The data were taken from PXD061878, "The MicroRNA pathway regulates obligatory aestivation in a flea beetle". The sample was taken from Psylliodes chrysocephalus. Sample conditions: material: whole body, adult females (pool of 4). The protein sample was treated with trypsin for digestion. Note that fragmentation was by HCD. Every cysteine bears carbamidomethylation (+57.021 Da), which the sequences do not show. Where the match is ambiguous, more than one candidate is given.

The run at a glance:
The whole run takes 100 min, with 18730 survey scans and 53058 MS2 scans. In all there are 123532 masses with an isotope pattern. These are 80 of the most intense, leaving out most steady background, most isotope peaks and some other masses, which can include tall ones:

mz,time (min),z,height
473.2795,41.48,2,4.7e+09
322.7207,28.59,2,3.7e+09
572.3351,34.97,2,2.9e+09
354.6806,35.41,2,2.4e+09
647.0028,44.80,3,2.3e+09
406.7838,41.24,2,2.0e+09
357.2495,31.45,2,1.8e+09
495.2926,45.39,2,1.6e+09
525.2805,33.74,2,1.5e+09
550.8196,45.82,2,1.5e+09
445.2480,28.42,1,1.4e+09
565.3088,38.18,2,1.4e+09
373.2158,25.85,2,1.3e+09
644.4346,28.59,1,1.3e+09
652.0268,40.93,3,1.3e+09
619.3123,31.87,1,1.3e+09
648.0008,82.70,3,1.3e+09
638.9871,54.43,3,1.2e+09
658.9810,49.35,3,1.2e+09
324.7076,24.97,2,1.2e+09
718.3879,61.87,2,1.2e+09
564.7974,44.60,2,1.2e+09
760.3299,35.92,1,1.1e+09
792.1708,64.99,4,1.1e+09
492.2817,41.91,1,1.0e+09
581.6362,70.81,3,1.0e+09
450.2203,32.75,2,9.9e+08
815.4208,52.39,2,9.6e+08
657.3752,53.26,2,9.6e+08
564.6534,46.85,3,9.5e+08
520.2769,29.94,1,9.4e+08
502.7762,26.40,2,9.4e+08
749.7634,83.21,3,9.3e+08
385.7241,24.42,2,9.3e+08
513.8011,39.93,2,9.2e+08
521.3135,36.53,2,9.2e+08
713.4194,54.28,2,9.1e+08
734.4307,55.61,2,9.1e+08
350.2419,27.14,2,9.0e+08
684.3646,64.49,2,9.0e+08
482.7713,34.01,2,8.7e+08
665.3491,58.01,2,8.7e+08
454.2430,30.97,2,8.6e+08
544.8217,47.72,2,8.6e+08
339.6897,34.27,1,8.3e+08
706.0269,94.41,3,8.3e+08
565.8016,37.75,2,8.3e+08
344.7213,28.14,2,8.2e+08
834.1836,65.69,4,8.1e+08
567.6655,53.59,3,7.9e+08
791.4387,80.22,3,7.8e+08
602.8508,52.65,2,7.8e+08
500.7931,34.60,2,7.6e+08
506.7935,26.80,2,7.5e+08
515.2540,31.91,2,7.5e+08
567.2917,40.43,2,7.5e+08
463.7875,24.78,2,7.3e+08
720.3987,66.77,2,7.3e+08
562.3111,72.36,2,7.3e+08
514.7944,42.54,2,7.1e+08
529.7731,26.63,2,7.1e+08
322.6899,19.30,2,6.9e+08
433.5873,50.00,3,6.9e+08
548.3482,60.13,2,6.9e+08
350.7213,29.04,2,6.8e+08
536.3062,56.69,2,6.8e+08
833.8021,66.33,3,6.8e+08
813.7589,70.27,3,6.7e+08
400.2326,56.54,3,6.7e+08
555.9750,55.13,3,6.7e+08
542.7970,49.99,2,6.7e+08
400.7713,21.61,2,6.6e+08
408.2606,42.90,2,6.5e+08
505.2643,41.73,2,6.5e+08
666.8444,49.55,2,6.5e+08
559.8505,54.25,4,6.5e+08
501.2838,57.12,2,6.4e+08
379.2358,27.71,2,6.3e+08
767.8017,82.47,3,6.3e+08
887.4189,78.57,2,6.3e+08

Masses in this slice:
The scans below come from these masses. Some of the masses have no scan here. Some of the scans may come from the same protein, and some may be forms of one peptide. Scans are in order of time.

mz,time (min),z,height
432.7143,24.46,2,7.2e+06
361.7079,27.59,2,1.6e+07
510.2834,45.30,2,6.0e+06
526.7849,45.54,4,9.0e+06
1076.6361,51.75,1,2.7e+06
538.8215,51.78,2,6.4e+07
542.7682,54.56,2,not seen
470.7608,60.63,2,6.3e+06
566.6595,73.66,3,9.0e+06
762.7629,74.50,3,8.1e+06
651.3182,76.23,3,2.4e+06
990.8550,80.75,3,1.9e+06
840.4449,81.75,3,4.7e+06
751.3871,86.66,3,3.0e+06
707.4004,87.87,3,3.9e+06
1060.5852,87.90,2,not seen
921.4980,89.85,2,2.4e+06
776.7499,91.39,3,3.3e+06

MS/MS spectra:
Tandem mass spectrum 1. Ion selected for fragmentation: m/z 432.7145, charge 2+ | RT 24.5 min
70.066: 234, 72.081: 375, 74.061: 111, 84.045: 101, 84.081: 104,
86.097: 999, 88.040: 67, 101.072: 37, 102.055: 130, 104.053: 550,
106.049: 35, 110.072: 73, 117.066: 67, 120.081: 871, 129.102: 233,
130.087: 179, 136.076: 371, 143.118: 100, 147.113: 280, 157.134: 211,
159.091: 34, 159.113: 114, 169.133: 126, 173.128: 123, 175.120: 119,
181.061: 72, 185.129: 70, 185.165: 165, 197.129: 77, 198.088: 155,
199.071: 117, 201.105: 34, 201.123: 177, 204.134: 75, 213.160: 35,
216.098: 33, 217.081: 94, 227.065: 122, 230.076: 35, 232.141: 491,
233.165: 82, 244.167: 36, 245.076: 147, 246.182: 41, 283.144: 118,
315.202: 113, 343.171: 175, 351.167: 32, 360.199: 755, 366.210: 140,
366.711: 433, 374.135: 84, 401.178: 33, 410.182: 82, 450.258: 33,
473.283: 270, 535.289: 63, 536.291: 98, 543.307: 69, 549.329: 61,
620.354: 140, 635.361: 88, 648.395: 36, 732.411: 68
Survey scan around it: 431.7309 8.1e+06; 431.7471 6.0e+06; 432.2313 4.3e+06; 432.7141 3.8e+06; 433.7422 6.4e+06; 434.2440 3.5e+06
Fragment ions: 175.120 [y1 +R] | 232.141 [y2 +G] | 360.199 [y3 +Q] | 473.283 [y4 +L] | 620.354 [y5 +F] | 245.076 [b2 +ED] | 343.171 [y3-17] | 227.065 [b2-18] | 374.135 [b3-18] | 102.055 [a1] | 217.081 [a2] | 84.045 [Imm-E-18] | 86.097 [Imm-L/I] | 88.040 [Imm-D] | 101.072 [Imm-Q] | 120.081 [Imm-F]
First choice: EDFLQGR [secure, 99%]

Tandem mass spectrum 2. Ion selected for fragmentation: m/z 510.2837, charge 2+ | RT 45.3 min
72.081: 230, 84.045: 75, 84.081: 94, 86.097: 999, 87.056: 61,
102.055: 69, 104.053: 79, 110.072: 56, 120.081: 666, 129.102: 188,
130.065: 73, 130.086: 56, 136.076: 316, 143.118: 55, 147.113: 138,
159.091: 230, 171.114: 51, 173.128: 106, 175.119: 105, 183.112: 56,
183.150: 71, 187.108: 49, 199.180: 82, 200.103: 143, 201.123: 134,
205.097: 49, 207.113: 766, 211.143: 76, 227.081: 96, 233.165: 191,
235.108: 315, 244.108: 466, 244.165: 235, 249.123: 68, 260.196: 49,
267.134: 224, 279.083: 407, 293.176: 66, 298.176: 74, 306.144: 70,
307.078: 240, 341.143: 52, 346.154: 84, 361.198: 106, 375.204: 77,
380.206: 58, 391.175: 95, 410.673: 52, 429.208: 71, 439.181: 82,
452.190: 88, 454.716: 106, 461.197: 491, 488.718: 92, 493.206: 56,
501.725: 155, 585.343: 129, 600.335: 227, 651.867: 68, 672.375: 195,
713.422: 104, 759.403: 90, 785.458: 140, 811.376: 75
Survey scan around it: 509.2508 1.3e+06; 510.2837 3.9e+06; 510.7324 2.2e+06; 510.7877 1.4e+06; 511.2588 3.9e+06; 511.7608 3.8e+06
Fragment ions: 147.113 [y1 +K] | 244.165 [y2 +P] | 375.204 [y3 +M] | 585.343 [y5 +PI] | 293.176 [y5^2] | 672.375 [y6 +S] | 785.458 [y7 +I] | 235.108 [b2 +SF] | 129.102 [y1-18] | 130.086 [y1-17] | 207.113 [a2] | 298.176 [int ISP] | 84.081 [Imm-K-17] | 86.097 [Imm-L/I] | 104.053 [Imm-M] | 120.081 [Imm-F]
First choice: SFISPIMPK [secure, 99%]

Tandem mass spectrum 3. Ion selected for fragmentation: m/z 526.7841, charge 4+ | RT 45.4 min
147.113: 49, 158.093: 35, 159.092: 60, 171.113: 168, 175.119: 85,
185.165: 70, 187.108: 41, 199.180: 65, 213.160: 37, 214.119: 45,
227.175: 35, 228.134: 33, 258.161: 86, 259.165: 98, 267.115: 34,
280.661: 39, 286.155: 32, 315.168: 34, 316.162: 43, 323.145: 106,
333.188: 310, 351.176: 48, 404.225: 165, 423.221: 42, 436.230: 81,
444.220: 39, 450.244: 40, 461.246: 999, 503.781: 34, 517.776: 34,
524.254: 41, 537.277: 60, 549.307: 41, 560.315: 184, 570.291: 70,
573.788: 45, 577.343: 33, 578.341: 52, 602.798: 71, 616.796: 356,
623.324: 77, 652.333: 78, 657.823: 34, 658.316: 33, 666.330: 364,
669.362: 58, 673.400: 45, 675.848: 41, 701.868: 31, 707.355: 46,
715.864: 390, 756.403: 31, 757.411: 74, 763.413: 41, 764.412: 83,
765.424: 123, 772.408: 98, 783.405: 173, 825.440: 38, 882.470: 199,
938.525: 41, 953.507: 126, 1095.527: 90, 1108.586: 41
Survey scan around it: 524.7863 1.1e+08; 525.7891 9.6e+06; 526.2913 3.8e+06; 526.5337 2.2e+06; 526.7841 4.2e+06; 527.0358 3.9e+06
Fragment ions: none made
First choice: unassigned

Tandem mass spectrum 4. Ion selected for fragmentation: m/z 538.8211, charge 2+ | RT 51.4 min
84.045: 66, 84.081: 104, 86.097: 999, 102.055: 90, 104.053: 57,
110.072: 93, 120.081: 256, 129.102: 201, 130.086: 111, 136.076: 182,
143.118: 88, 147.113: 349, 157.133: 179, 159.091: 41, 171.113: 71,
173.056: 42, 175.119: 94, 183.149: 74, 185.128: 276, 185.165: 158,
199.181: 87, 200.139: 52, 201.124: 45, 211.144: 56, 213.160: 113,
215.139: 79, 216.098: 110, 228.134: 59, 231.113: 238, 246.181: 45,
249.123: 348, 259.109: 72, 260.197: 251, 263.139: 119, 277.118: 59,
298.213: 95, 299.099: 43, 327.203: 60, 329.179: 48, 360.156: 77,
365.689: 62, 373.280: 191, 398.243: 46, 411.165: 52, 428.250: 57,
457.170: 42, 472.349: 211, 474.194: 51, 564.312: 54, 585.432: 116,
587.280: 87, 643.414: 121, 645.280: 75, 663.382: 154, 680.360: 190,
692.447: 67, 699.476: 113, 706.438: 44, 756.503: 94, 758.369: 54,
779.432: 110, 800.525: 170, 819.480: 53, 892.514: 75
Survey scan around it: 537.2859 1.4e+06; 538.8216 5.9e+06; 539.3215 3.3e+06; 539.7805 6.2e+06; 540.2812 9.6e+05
Fragment ions: 147.113 [y1 +K] | 246.181 [y2 +V] | 680.360 [y6] | 779.432 [y7 +V] | 892.514 [y8 +L] | 185.128 [b2 +LA] | 298.213 [b3 +L] | 129.102 [y1-18] | 130.086 [y1-17] | 157.133 [a2] | 84.081 [Imm-K-17] | 86.097 [Imm-L/I] | 120.081 [Imm-F]
First choice: LALVTADFVK [secure, 99%]

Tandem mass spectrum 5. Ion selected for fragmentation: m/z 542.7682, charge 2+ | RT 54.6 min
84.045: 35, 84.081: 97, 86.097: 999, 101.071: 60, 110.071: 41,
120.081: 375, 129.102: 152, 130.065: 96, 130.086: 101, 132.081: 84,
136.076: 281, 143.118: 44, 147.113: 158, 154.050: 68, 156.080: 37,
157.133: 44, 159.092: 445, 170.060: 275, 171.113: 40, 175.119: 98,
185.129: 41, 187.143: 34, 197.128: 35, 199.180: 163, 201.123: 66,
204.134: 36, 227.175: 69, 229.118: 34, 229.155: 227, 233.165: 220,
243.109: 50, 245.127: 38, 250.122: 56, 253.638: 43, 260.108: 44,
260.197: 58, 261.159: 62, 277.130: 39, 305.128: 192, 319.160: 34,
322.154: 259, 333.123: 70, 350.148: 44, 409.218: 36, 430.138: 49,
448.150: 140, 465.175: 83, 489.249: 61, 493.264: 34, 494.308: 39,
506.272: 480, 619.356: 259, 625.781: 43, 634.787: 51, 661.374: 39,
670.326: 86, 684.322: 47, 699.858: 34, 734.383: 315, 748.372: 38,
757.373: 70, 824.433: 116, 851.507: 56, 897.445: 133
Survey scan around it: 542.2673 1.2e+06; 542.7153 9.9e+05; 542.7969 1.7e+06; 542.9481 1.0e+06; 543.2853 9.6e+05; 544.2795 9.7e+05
Fragment ions: 175.119 [y1 +R] | 409.218 [y3 +FS] | 506.272 [y4 +P] | 253.638 [y4^2] | 619.356 [y5 +I] | 734.383 [y6 +D] | 897.445 [y7 +Y] | 350.148 [b2 +WY] | 465.175 [b3 +D] | 245.127 [y2-17] | 489.249 [y4-17] | 322.154 [a2] | 201.123 [int DI-28] | 229.118 [int DI] | 86.097 [Imm-L/I] | 120.081 [Imm-F] | 136.076 [Imm-Y] | 159.092 [Imm-W]
First choice: WYDIPFSR at M+1 [secure, 99%]

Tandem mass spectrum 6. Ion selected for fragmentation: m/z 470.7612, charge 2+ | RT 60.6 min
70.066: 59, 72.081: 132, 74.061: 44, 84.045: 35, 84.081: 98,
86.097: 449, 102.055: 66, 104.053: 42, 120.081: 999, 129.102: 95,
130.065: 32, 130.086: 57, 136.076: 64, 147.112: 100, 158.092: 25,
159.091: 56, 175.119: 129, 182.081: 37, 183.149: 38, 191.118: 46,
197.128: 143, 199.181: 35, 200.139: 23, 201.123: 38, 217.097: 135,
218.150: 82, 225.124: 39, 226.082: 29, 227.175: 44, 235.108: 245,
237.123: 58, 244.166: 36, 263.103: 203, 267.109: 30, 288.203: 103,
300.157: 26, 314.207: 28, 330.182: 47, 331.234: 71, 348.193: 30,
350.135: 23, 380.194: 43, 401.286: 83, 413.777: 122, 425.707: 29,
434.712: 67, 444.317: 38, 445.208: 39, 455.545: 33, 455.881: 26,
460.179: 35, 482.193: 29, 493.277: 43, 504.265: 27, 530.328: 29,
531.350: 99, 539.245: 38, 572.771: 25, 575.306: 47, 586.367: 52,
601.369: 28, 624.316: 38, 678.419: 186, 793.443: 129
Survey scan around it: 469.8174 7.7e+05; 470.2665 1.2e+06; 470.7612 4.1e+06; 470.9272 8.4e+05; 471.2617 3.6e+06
Fragment ions: 147.112 [y1 +K] | 218.150 [y2 +A] | 331.234 [y3 +L] | 444.317 [y4 +L] | 531.350 [y5 +S] | 678.419 [y6 +F] | 793.443 [y7 +D] | 263.103 [b2 +FD] | 129.102 [y1-18] | 130.086 [y1-17] | 200.139 [y2-18] | 201.123 [y2-17] | 314.207 [y3-17] | 235.108 [a2] | 199.181 [int LL-28] | 227.175 [int LL] | 330.182 [int FSL-18] | 348.193 [int FSL] | 350.135 [int DFS] | 84.081 [Imm-K-17] | 86.097 [Imm-L/I] | 120.081 [Imm-F]
First choice: FDFSLLAK [secure, 99%]

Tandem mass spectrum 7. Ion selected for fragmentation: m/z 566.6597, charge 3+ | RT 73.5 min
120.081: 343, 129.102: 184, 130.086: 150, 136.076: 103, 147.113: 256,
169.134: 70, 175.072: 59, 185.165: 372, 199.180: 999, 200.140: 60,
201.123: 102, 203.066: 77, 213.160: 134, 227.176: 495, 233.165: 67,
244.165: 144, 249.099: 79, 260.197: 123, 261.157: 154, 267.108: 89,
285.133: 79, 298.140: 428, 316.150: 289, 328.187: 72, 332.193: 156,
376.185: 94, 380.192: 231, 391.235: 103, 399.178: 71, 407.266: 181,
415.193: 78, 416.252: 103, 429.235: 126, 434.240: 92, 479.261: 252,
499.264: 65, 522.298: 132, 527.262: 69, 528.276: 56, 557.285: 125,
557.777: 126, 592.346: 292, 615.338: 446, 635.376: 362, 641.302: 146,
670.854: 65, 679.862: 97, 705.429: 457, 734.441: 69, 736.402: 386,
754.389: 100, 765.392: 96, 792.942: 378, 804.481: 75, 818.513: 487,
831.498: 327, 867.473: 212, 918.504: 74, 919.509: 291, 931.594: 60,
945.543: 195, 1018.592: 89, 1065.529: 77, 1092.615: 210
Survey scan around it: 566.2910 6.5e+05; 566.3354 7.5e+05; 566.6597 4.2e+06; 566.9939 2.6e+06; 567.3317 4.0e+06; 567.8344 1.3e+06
Fragment ions: 147.113 [y1 +K] | 260.197 [y2 +I] | 407.266 [y3 +F] | 522.298 [y4 +D] | 635.376 [y5 +L] | 734.441 [y6 +V] | 831.498 [y7 +P] | 416.252 [y7^2] | 945.543 [y8 +N] | 1092.615 [y9 +F] | 615.338 [y10^2 +H] | 679.862 [y11^2 +E] | 736.402 [y12^2 +L] | 792.942 [y13^2 +L] | 227.176 [b2 +IL] | 867.473 [b7] | 434.240 [b7^2] | 129.102 [y1-18] | 130.086 [y1-17] | 670.854 [y11-18^2] | 199.180 [a2] | 185.165 [int VL-28] | 213.160 [int VL] | 249.099 [int EH-18] | 267.108 [int EH] | 285.133 [int HF] | 328.187 [int VLD] | 376.185 [int LDF] | 380.192 [int LEH] | 399.178 [int HFN] | 527.262 [int LEHF] | 120.081 [Imm-F]
First choice: ILLEHFNPVLDFIK [secure, 99%]
Probable second peptide in the scan: DSILLIFANK (2+, m/z 567.33): 203.066 [b2] | 261.157 [y2] | 316.150 [b3] | 332.193 [y3] | 429.235 [b4] | 479.261 [y4] | 592.346 [y5] | 705.429 [y6] | 818.513 [y7] | 931.594 [y8]

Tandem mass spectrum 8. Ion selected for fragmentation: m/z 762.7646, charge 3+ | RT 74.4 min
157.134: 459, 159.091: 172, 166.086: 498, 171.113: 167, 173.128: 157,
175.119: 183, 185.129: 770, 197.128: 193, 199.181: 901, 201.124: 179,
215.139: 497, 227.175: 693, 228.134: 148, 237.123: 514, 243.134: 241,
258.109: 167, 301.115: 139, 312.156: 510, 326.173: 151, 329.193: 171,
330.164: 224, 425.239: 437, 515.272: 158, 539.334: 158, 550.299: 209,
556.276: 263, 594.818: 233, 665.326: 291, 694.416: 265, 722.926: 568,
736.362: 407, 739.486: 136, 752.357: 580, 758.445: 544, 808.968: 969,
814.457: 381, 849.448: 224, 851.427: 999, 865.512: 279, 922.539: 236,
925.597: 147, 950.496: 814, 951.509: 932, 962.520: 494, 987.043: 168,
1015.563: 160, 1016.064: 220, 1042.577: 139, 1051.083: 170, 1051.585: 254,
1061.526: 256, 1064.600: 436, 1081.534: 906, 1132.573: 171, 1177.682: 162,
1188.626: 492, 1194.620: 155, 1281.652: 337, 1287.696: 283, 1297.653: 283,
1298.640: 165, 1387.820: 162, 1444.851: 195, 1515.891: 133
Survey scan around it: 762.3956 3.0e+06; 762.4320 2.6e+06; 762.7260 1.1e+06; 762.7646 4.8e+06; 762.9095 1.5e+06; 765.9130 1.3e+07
Fragment ions: 175.119 [y1 +R] | 329.193 [y3 +GP] | 515.272 [y4 +W] | 814.457 [y7 +SLV] | 951.509 [y8 +H] | 1064.600 [y9 +L] | 1177.682 [y10 +L] | 1387.820 [y12 +PL] | 694.416 [y12^2] | 1444.851 [y13 +G] | 722.926 [y13^2] | 1515.891 [y14 +A] | 758.445 [y14^2] | 808.968 [y15^2 +T] | 865.512 [y16^2 +L] | 922.539 [y17^2 +N] | 987.043 [y18^2 +E] | 1015.563 [y19^2 +G] | 1051.083 [y20^2 +A] | 185.129 [b2 +LA] | 556.276 [b6] | 1042.577 [y20-17^2] | 157.134 [a2] | 258.109 [int AGE] | 301.115 [int GEN] | 159.091 [Imm-W] | 1016.064 [y19^2 iso1] | 1051.585 [y20^2 iso1]
First choice: LAAGENLTAGPLLLHSLVWGPR at M+1 [secure, 99%]

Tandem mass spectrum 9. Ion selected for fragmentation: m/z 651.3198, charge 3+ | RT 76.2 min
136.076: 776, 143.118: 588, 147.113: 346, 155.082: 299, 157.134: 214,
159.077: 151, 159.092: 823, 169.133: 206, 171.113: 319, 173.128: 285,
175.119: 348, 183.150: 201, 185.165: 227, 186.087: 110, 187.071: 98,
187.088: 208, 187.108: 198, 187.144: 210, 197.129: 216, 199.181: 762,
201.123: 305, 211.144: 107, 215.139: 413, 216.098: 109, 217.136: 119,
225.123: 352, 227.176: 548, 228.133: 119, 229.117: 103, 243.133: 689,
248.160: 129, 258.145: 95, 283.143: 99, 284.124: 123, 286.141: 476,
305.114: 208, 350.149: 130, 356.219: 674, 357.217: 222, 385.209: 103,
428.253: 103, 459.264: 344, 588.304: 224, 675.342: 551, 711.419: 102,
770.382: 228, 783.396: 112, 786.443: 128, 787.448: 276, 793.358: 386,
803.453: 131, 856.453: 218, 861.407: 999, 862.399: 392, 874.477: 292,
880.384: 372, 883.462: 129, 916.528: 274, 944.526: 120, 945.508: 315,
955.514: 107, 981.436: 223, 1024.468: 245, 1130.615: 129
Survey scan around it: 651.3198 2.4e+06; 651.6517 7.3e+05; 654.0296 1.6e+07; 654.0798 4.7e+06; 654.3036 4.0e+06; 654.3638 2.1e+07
Fragment ions: 147.113 [y1 +K] | 248.160 [y2 +T] | 793.358 [y7] | 880.384 [y8 +S] | 981.436 [y9 +T] | 227.176 [b2 +LL] | 356.219 [b3 +E] | 199.181 [a2]
First choice: LLELLEEMTSGTEEETK [secure, 98%]

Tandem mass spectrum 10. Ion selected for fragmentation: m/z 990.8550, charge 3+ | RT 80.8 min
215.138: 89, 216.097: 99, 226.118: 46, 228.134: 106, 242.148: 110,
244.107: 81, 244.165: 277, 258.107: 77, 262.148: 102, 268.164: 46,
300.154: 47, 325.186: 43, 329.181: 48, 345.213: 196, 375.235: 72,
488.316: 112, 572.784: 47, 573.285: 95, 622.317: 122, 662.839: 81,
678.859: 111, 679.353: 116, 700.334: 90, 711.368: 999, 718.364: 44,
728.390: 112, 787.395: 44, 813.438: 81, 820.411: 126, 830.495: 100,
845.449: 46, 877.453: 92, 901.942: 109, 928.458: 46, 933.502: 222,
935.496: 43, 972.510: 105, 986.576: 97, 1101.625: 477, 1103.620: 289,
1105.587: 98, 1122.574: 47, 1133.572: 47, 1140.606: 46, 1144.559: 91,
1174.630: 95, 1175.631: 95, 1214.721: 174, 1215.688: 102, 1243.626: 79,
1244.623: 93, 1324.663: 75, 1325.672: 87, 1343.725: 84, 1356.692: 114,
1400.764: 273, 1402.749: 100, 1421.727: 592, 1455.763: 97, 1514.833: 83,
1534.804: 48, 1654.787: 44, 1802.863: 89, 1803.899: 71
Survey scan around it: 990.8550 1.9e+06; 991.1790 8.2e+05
Fragment ions: 1324.663 [y12] | 662.839 [y12^2] | 1421.727 [y13 +P] | 711.368 [y13^2] | 1534.804 [y14 +L] | 216.097 [b2 +NT] | 329.181 [b3 +L] | 1133.572 [b11] | 1122.574 [y10-18] | 1174.630 [y22-17^2] | 1325.672 [y12 iso1]
First choice: NTLTSSLSSELTSLLPPSVSSTQLQSYK at M+2 [probable, 90%]

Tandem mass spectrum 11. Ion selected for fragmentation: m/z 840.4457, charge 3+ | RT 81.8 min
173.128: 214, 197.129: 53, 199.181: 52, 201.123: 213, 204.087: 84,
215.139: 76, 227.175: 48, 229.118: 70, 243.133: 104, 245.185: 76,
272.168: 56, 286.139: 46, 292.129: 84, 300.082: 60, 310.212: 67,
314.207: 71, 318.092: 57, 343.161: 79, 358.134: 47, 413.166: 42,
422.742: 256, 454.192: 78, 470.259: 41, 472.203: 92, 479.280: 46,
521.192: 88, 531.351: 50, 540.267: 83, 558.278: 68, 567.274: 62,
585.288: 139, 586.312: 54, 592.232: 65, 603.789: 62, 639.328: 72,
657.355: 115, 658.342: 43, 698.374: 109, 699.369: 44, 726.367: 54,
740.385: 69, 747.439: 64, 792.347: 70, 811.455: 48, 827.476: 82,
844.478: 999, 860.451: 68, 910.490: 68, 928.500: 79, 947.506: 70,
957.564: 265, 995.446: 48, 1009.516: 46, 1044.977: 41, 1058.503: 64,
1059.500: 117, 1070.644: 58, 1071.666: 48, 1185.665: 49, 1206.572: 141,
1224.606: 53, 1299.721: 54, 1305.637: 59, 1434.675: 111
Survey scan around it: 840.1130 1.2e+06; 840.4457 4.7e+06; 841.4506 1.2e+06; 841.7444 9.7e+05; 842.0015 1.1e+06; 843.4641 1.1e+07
Fragment ions: 531.351 [y5] | 844.478 [y8 +PSE] | 422.742 [y8^2] | 957.564 [y9 +I] | 479.280 [y9^2] | 1070.644 [y10 +I] | 1185.665 [y11 +D] | 1299.721 [y12 +N] | 201.123 [b2 +SI] | 314.207 [b3 +L] | 558.278 [b5 +ED] | 657.355 [b6 +V] | 928.500 [b9 +SLA] | 540.267 [b5-18] | 639.328 [b6-18] | 726.367 [b7-18] | 910.490 [b9-18] | 173.128 [a2] | 199.181 [int IL-28] | 215.139 [int LE-28] | 227.175 [int IL] | 229.118 [int DI] | 243.133 [int LE] | 292.129 [int YQ] | 343.161 [int NDI] | 358.134 [int QND] | 472.203 [int PSESA] | 585.288 [int PSESAI]
First choice: SILEDVSLAYQNDIIPSESAILK at M+1 [probable, 90%] / SILEDVSLAYQ(+0.98)NDIIPSESAILK [outside chance, 5%]

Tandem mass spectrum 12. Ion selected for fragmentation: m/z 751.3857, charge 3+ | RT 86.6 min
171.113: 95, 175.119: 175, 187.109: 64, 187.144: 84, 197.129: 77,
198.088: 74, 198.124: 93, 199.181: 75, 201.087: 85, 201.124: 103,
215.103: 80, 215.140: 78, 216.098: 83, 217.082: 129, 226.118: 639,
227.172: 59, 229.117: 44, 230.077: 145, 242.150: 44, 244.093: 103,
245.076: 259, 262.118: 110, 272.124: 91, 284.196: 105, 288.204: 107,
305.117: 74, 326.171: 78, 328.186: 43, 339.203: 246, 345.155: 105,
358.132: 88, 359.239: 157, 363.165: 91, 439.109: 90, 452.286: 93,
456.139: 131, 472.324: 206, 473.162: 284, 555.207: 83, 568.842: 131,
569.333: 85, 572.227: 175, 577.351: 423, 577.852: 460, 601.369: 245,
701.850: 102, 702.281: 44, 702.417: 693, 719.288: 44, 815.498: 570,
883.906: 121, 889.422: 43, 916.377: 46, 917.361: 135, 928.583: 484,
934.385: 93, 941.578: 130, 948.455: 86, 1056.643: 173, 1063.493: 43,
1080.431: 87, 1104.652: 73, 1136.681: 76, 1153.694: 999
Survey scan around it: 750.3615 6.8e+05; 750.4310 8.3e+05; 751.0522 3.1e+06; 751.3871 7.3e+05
Fragment ions: 175.119 [y1 +R] | 288.204 [y2 +L] | 359.239 [y3 +A] | 472.324 [y4 +I] | 601.369 [y5 +E] | 702.417 [y6 +T] | 815.498 [y7 +L] | 928.583 [y8 +L] | 1056.643 [y9 +Q] | 1153.694 [y10 +P] | 577.351 [y10^2] | 230.077 [b2 +DN] | 358.132 [b3 +Q] | 473.162 [b4 +D] | 572.227 [b5 +V] | 719.288 [b6 +F] | 934.385 [b8 +NT] | 1136.681 [y10-17] | 568.842 [y10-17^2] | 456.139 [b4-17] | 555.207 [b5-17] | 702.281 [b6-17] | 916.377 [b8-18] | 917.361 [b8-17] | 1080.431 [b9-17] | 187.109 [int DV-28] | 187.144 [int LT-28] | 197.129 [int LT-18] | 198.088 [int NT-18] | 198.124 [int PQ-28] | 215.103 [int DV] | 215.140 [int LT] | 216.098 [int NT] | 226.118 [int PQ] | 242.150 [int QL] | 244.093 [int QD] | 262.118 [int FN] | 339.203 [int PQL] | 345.155 [int FNT-18] | 363.165 [int FNT] | 452.286 [int PQLL] | 577.852 [y10^2 iso1]
First choice: DNQDVFNTYPQLLTEIALR at M+2 [secure, 99%]

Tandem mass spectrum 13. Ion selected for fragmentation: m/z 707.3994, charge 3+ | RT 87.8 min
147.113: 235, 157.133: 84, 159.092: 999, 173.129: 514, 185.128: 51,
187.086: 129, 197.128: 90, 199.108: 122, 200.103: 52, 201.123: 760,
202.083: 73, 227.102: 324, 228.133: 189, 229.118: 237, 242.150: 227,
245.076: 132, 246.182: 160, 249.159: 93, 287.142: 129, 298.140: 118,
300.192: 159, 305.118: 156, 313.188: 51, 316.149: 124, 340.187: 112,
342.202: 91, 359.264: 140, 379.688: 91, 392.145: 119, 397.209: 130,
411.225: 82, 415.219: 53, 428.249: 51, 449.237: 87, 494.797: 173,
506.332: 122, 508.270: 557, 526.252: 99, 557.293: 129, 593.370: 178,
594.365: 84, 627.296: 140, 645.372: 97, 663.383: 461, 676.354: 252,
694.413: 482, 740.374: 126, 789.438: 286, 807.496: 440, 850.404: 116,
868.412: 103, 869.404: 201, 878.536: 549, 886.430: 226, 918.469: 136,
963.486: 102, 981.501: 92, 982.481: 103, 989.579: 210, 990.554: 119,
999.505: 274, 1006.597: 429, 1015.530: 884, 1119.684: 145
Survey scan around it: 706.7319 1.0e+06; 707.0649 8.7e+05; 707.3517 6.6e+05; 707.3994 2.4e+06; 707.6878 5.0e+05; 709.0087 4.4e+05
Fragment ions: 147.113 [y1 +K] | 246.182 [y2 +V] | 359.264 [y3 +I] | 506.332 [y4 +F] | 593.370 [y5 +S] | 694.413 [y6 +T] | 807.496 [y7 +L] | 878.536 [y8 +A] | 1006.597 [y9 +Q] | 1119.684 [y10 +L] | 201.123 [b2 +SL] | 300.192 [b3 +V] | 428.249 [b4 +Q] | 557.293 [b5 +E] | 886.430 [b8 +NSQ] | 999.505 [b9 +L] | 989.579 [y9-17] | 494.797 [y9-18^2] | 411.225 [b4-17] | 868.412 [b8-18] | 869.404 [b8-17] | 981.501 [b9-18] | 982.481 [b9-17] | 173.129 [a2] | 157.133 [int AL-28] | 185.128 [int AL] | 200.103 [int QA] | 202.083 [int NS] | 228.133 [int VQ] | 242.150 [int QL] | 313.188 [int LQA] | 449.237 [int LTSF]
First choice: SLVQENSQLLQALTSFIVK at M+2 [secure, 99%]

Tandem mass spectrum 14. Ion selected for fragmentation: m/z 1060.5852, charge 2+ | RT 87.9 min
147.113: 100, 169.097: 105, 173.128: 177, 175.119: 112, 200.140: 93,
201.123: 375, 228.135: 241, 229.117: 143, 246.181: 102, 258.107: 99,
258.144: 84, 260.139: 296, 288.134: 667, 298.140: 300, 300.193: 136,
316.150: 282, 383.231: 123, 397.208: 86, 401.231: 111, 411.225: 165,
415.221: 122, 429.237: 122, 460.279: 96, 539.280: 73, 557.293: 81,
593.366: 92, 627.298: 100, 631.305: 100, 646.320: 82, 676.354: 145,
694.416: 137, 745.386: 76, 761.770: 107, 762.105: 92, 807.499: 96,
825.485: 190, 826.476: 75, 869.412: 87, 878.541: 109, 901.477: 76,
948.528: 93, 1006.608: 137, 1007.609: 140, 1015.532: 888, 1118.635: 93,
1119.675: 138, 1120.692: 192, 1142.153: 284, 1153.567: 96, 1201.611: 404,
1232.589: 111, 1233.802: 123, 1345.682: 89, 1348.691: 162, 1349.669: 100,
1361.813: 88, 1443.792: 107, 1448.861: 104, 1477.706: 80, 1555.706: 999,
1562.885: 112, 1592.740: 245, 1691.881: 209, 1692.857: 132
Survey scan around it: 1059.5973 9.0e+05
Fragment ions: 147.113 [y1 +K] | 246.181 [y2 +V] | 593.366 [y5 +SFI] | 694.416 [y6 +T] | 807.499 [y7 +L] | 878.541 [y8 +A] | 1006.608 [y9 +Q] | 1119.675 [y10 +L] | 1361.813 [y12 +Q(+0.98)L] | 1448.861 [y13 +S] | 1562.885 [y14 +N] | 201.123 [b2 +SL] | 300.193 [b3 +V] | 557.293 [b5 +QE] | 901.477 [y16-18^2] | 411.225 [b4-17] | 539.280 [b5-18] | 869.412 [b8-18] | 173.128 [a2] | 1007.609 [y9 iso1]
First choice: SLVQENSQ(+0.98)LLQALTSFIVK at M+1 [probable, 85%]

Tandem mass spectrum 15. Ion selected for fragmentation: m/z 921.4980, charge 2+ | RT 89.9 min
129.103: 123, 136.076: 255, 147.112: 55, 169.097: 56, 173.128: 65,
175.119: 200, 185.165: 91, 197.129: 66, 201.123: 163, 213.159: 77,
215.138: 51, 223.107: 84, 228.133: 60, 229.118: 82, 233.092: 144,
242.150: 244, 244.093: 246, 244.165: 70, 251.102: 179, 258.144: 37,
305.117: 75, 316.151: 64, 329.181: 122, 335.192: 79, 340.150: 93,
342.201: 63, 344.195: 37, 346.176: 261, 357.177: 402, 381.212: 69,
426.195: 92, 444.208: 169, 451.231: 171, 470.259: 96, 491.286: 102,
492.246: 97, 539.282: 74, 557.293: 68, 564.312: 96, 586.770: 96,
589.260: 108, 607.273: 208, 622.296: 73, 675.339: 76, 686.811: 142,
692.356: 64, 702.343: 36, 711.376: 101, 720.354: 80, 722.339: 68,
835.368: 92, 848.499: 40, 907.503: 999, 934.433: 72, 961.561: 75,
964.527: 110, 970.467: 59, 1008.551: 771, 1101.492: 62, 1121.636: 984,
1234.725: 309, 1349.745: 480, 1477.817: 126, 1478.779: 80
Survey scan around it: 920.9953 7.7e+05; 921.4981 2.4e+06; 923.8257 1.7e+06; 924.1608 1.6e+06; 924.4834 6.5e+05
Fragment ions: 175.119 [y1 +R] | 451.231 [y3 +FE] | 564.312 [y4 +I] | 711.376 [y5 +F] | 907.503 [y7 +PV] | 1008.551 [y8 +T] | 1121.636 [y9 +L] | 1234.725 [y10 +I] | 1349.745 [y11 +D] | 1477.817 [y12 +Q] | 251.102 [b2 +YS] | 492.246 [b4 +LQ] | 607.273 [b5 +D] | 720.354 [b6 +I] | 233.092 [b2-18] | 346.176 [b3-18] | 589.260 [b5-18] | 702.343 [b6-18] | 223.107 [a2] | 692.356 [a6] | 173.128 [int SL-28] | 197.129 [int PV] | 201.123 [int SL] | 215.138 [int LT] | 229.118 [int DI] | 242.150 [int LQ] | 244.093 [int QD] | 329.181 [int SLQ] | 342.201 [int DIL] | 344.195 [int PVF] | 357.177 [int LQD] | 444.208 [int SLQD] | 470.259 [int LQDI] | 136.076 [Imm-Y]
First choice: YSLQDILTPVFIFER at M+1 [secure, 99%]

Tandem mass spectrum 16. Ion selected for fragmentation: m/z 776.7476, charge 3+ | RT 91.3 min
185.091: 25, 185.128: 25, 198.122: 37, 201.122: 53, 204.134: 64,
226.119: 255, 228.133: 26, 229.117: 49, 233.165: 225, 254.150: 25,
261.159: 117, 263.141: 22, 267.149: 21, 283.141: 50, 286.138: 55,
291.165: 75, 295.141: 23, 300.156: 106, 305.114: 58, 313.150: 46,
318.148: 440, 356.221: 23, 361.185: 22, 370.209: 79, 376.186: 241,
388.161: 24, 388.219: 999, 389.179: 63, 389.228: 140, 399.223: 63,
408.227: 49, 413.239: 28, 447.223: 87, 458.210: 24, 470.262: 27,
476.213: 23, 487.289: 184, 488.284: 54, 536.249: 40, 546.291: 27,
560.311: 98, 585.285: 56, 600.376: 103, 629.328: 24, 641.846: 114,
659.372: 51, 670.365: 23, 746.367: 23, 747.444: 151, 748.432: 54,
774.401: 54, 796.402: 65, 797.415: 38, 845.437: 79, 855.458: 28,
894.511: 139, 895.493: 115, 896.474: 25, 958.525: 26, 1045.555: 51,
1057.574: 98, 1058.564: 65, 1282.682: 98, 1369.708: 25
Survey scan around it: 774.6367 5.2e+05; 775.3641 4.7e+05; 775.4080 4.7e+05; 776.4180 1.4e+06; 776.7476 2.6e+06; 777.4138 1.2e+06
Fragment ions: 204.134 [y2 +GK] | 291.165 [y3 +S] | 388.219 [y4 +P] | 487.289 [y5 +V] | 600.376 [y6 +L] | 747.444 [y7 +F] | 894.511 [y8 +F] | 1057.574 [y9 +Y] | 1282.682 [y11 +PQ] | 641.846 [y11^2] | 1369.708 [y12 +S] | 261.159 [b2 +IF] | 376.186 [b3 +D] | 560.311 [b5 +LA] | 659.372 [b6 +V] | 774.401 [b7 +D] | 845.437 [b8 +A] | 958.525 [b9 +L] | 1045.555 [b10 +S] | 370.209 [y4-18] | 470.262 [y5-17] | 233.165 [a2] | 185.091 [int SP] | 185.128 [int LA] | 198.122 [int PQ-28] | 201.122 [int LS] | 226.119 [int PQ] | 229.117 [int DL] | 267.149 [int FF-28] | 286.138 [int AVD] | 295.141 [int FF] | 300.156 [int DLA] | 313.150 [int SPQ] | 389.179 [int PQY] | 399.223 [int DLAV] | 408.227 [int FFL] | 447.223 [int FDLA] | 458.210 [int YFF] | 476.213 [int SPQY] | 536.249 [int PQYF] | 796.402 [int PQYFFL]
First choice: IFDLAVDALSPQYFFLVPSGK at M+1 [secure, 99%]

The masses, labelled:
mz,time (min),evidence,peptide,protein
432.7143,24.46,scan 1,EDFLQGR,UBR-type domain-containing protein (A0A9P0GEA6)
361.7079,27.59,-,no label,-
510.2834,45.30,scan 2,SFISPIMPK,UBR-type domain-containing protein (A0A9P0GEA6)
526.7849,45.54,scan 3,no label,-
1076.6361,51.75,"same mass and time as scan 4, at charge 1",LALVTADFVK,UBR-type domain-containing protein (A0A9P0GEA6)
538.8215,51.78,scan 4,LALVTADFVK,UBR-type domain-containing protein (A0A9P0GEA6)
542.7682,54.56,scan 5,WYDIPFSR at M+1,UBR-type domain-containing protein (A0A9P0GEA6)
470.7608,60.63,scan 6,FDFSLLAK,UBR-type domain-containing protein (A0A9P0GEA6)
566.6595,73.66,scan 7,ILLEHFNPVLDFIK,UBR-type domain-containing protein (A0A9P0GEA6)
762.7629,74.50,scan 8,LAAGENLTAGPLLLHSLVWGPR at M+1,UBR-type domain-containing protein (A0A9P0GEA6)
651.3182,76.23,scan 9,LLELLEEMTSGTEEETK,UBR-type domain-containing protein (A0A9P0GEA6)
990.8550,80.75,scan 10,NTLTSSLSSELTSLLPPSVSSTQLQSYK at M+2,UBR-type domain-containing protein (A0A9P0GEA6)
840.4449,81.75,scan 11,SILEDVSLAYQNDIIPSESAILK at M+1,UBR-type domain-containing protein (A0A9P0GEA6)
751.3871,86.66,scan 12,DNQDVFNTYPQLLTEIALR at M+2,UBR-type domain-containing protein (A0A9P0GEA6)
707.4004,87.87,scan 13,SLVQENSQLLQALTSFIVK at M+2,UBR-type domain-containing protein (A0A9P0GEA6)
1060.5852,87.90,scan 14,SLVQENSQ(+0.98)LLQALTSFIVK at M+1,UBR-type domain-containing protein (A0A9P0GEA6)
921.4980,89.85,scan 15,YSLQDILTPVFIFER at M+1,UBR-type domain-containing protein (A0A9P0GEA6)
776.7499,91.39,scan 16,IFDLAVDALSPQYFFLVPSGK at M+1,UBR-type domain-containing protein (A0A9P0GEA6)

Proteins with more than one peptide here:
- Scans 1, 2, 4, 5, 6, 7, 8, 9, 10, 11, 12, 13, 14, 15 and 16: 14 peptides of UBR-type domain-containing protein (PSYICH_LOCUS7498, A0A9P0GEA6). These scans cover residues 1008-1029, 1190-1240, 1508-1526, 2031-2061, 2146-2154, 2404-2411, 3169-3187, 3705-3712, 4281-4297, 4310-4324, 4350-4356 and 4620-4633 of its 5176 residues.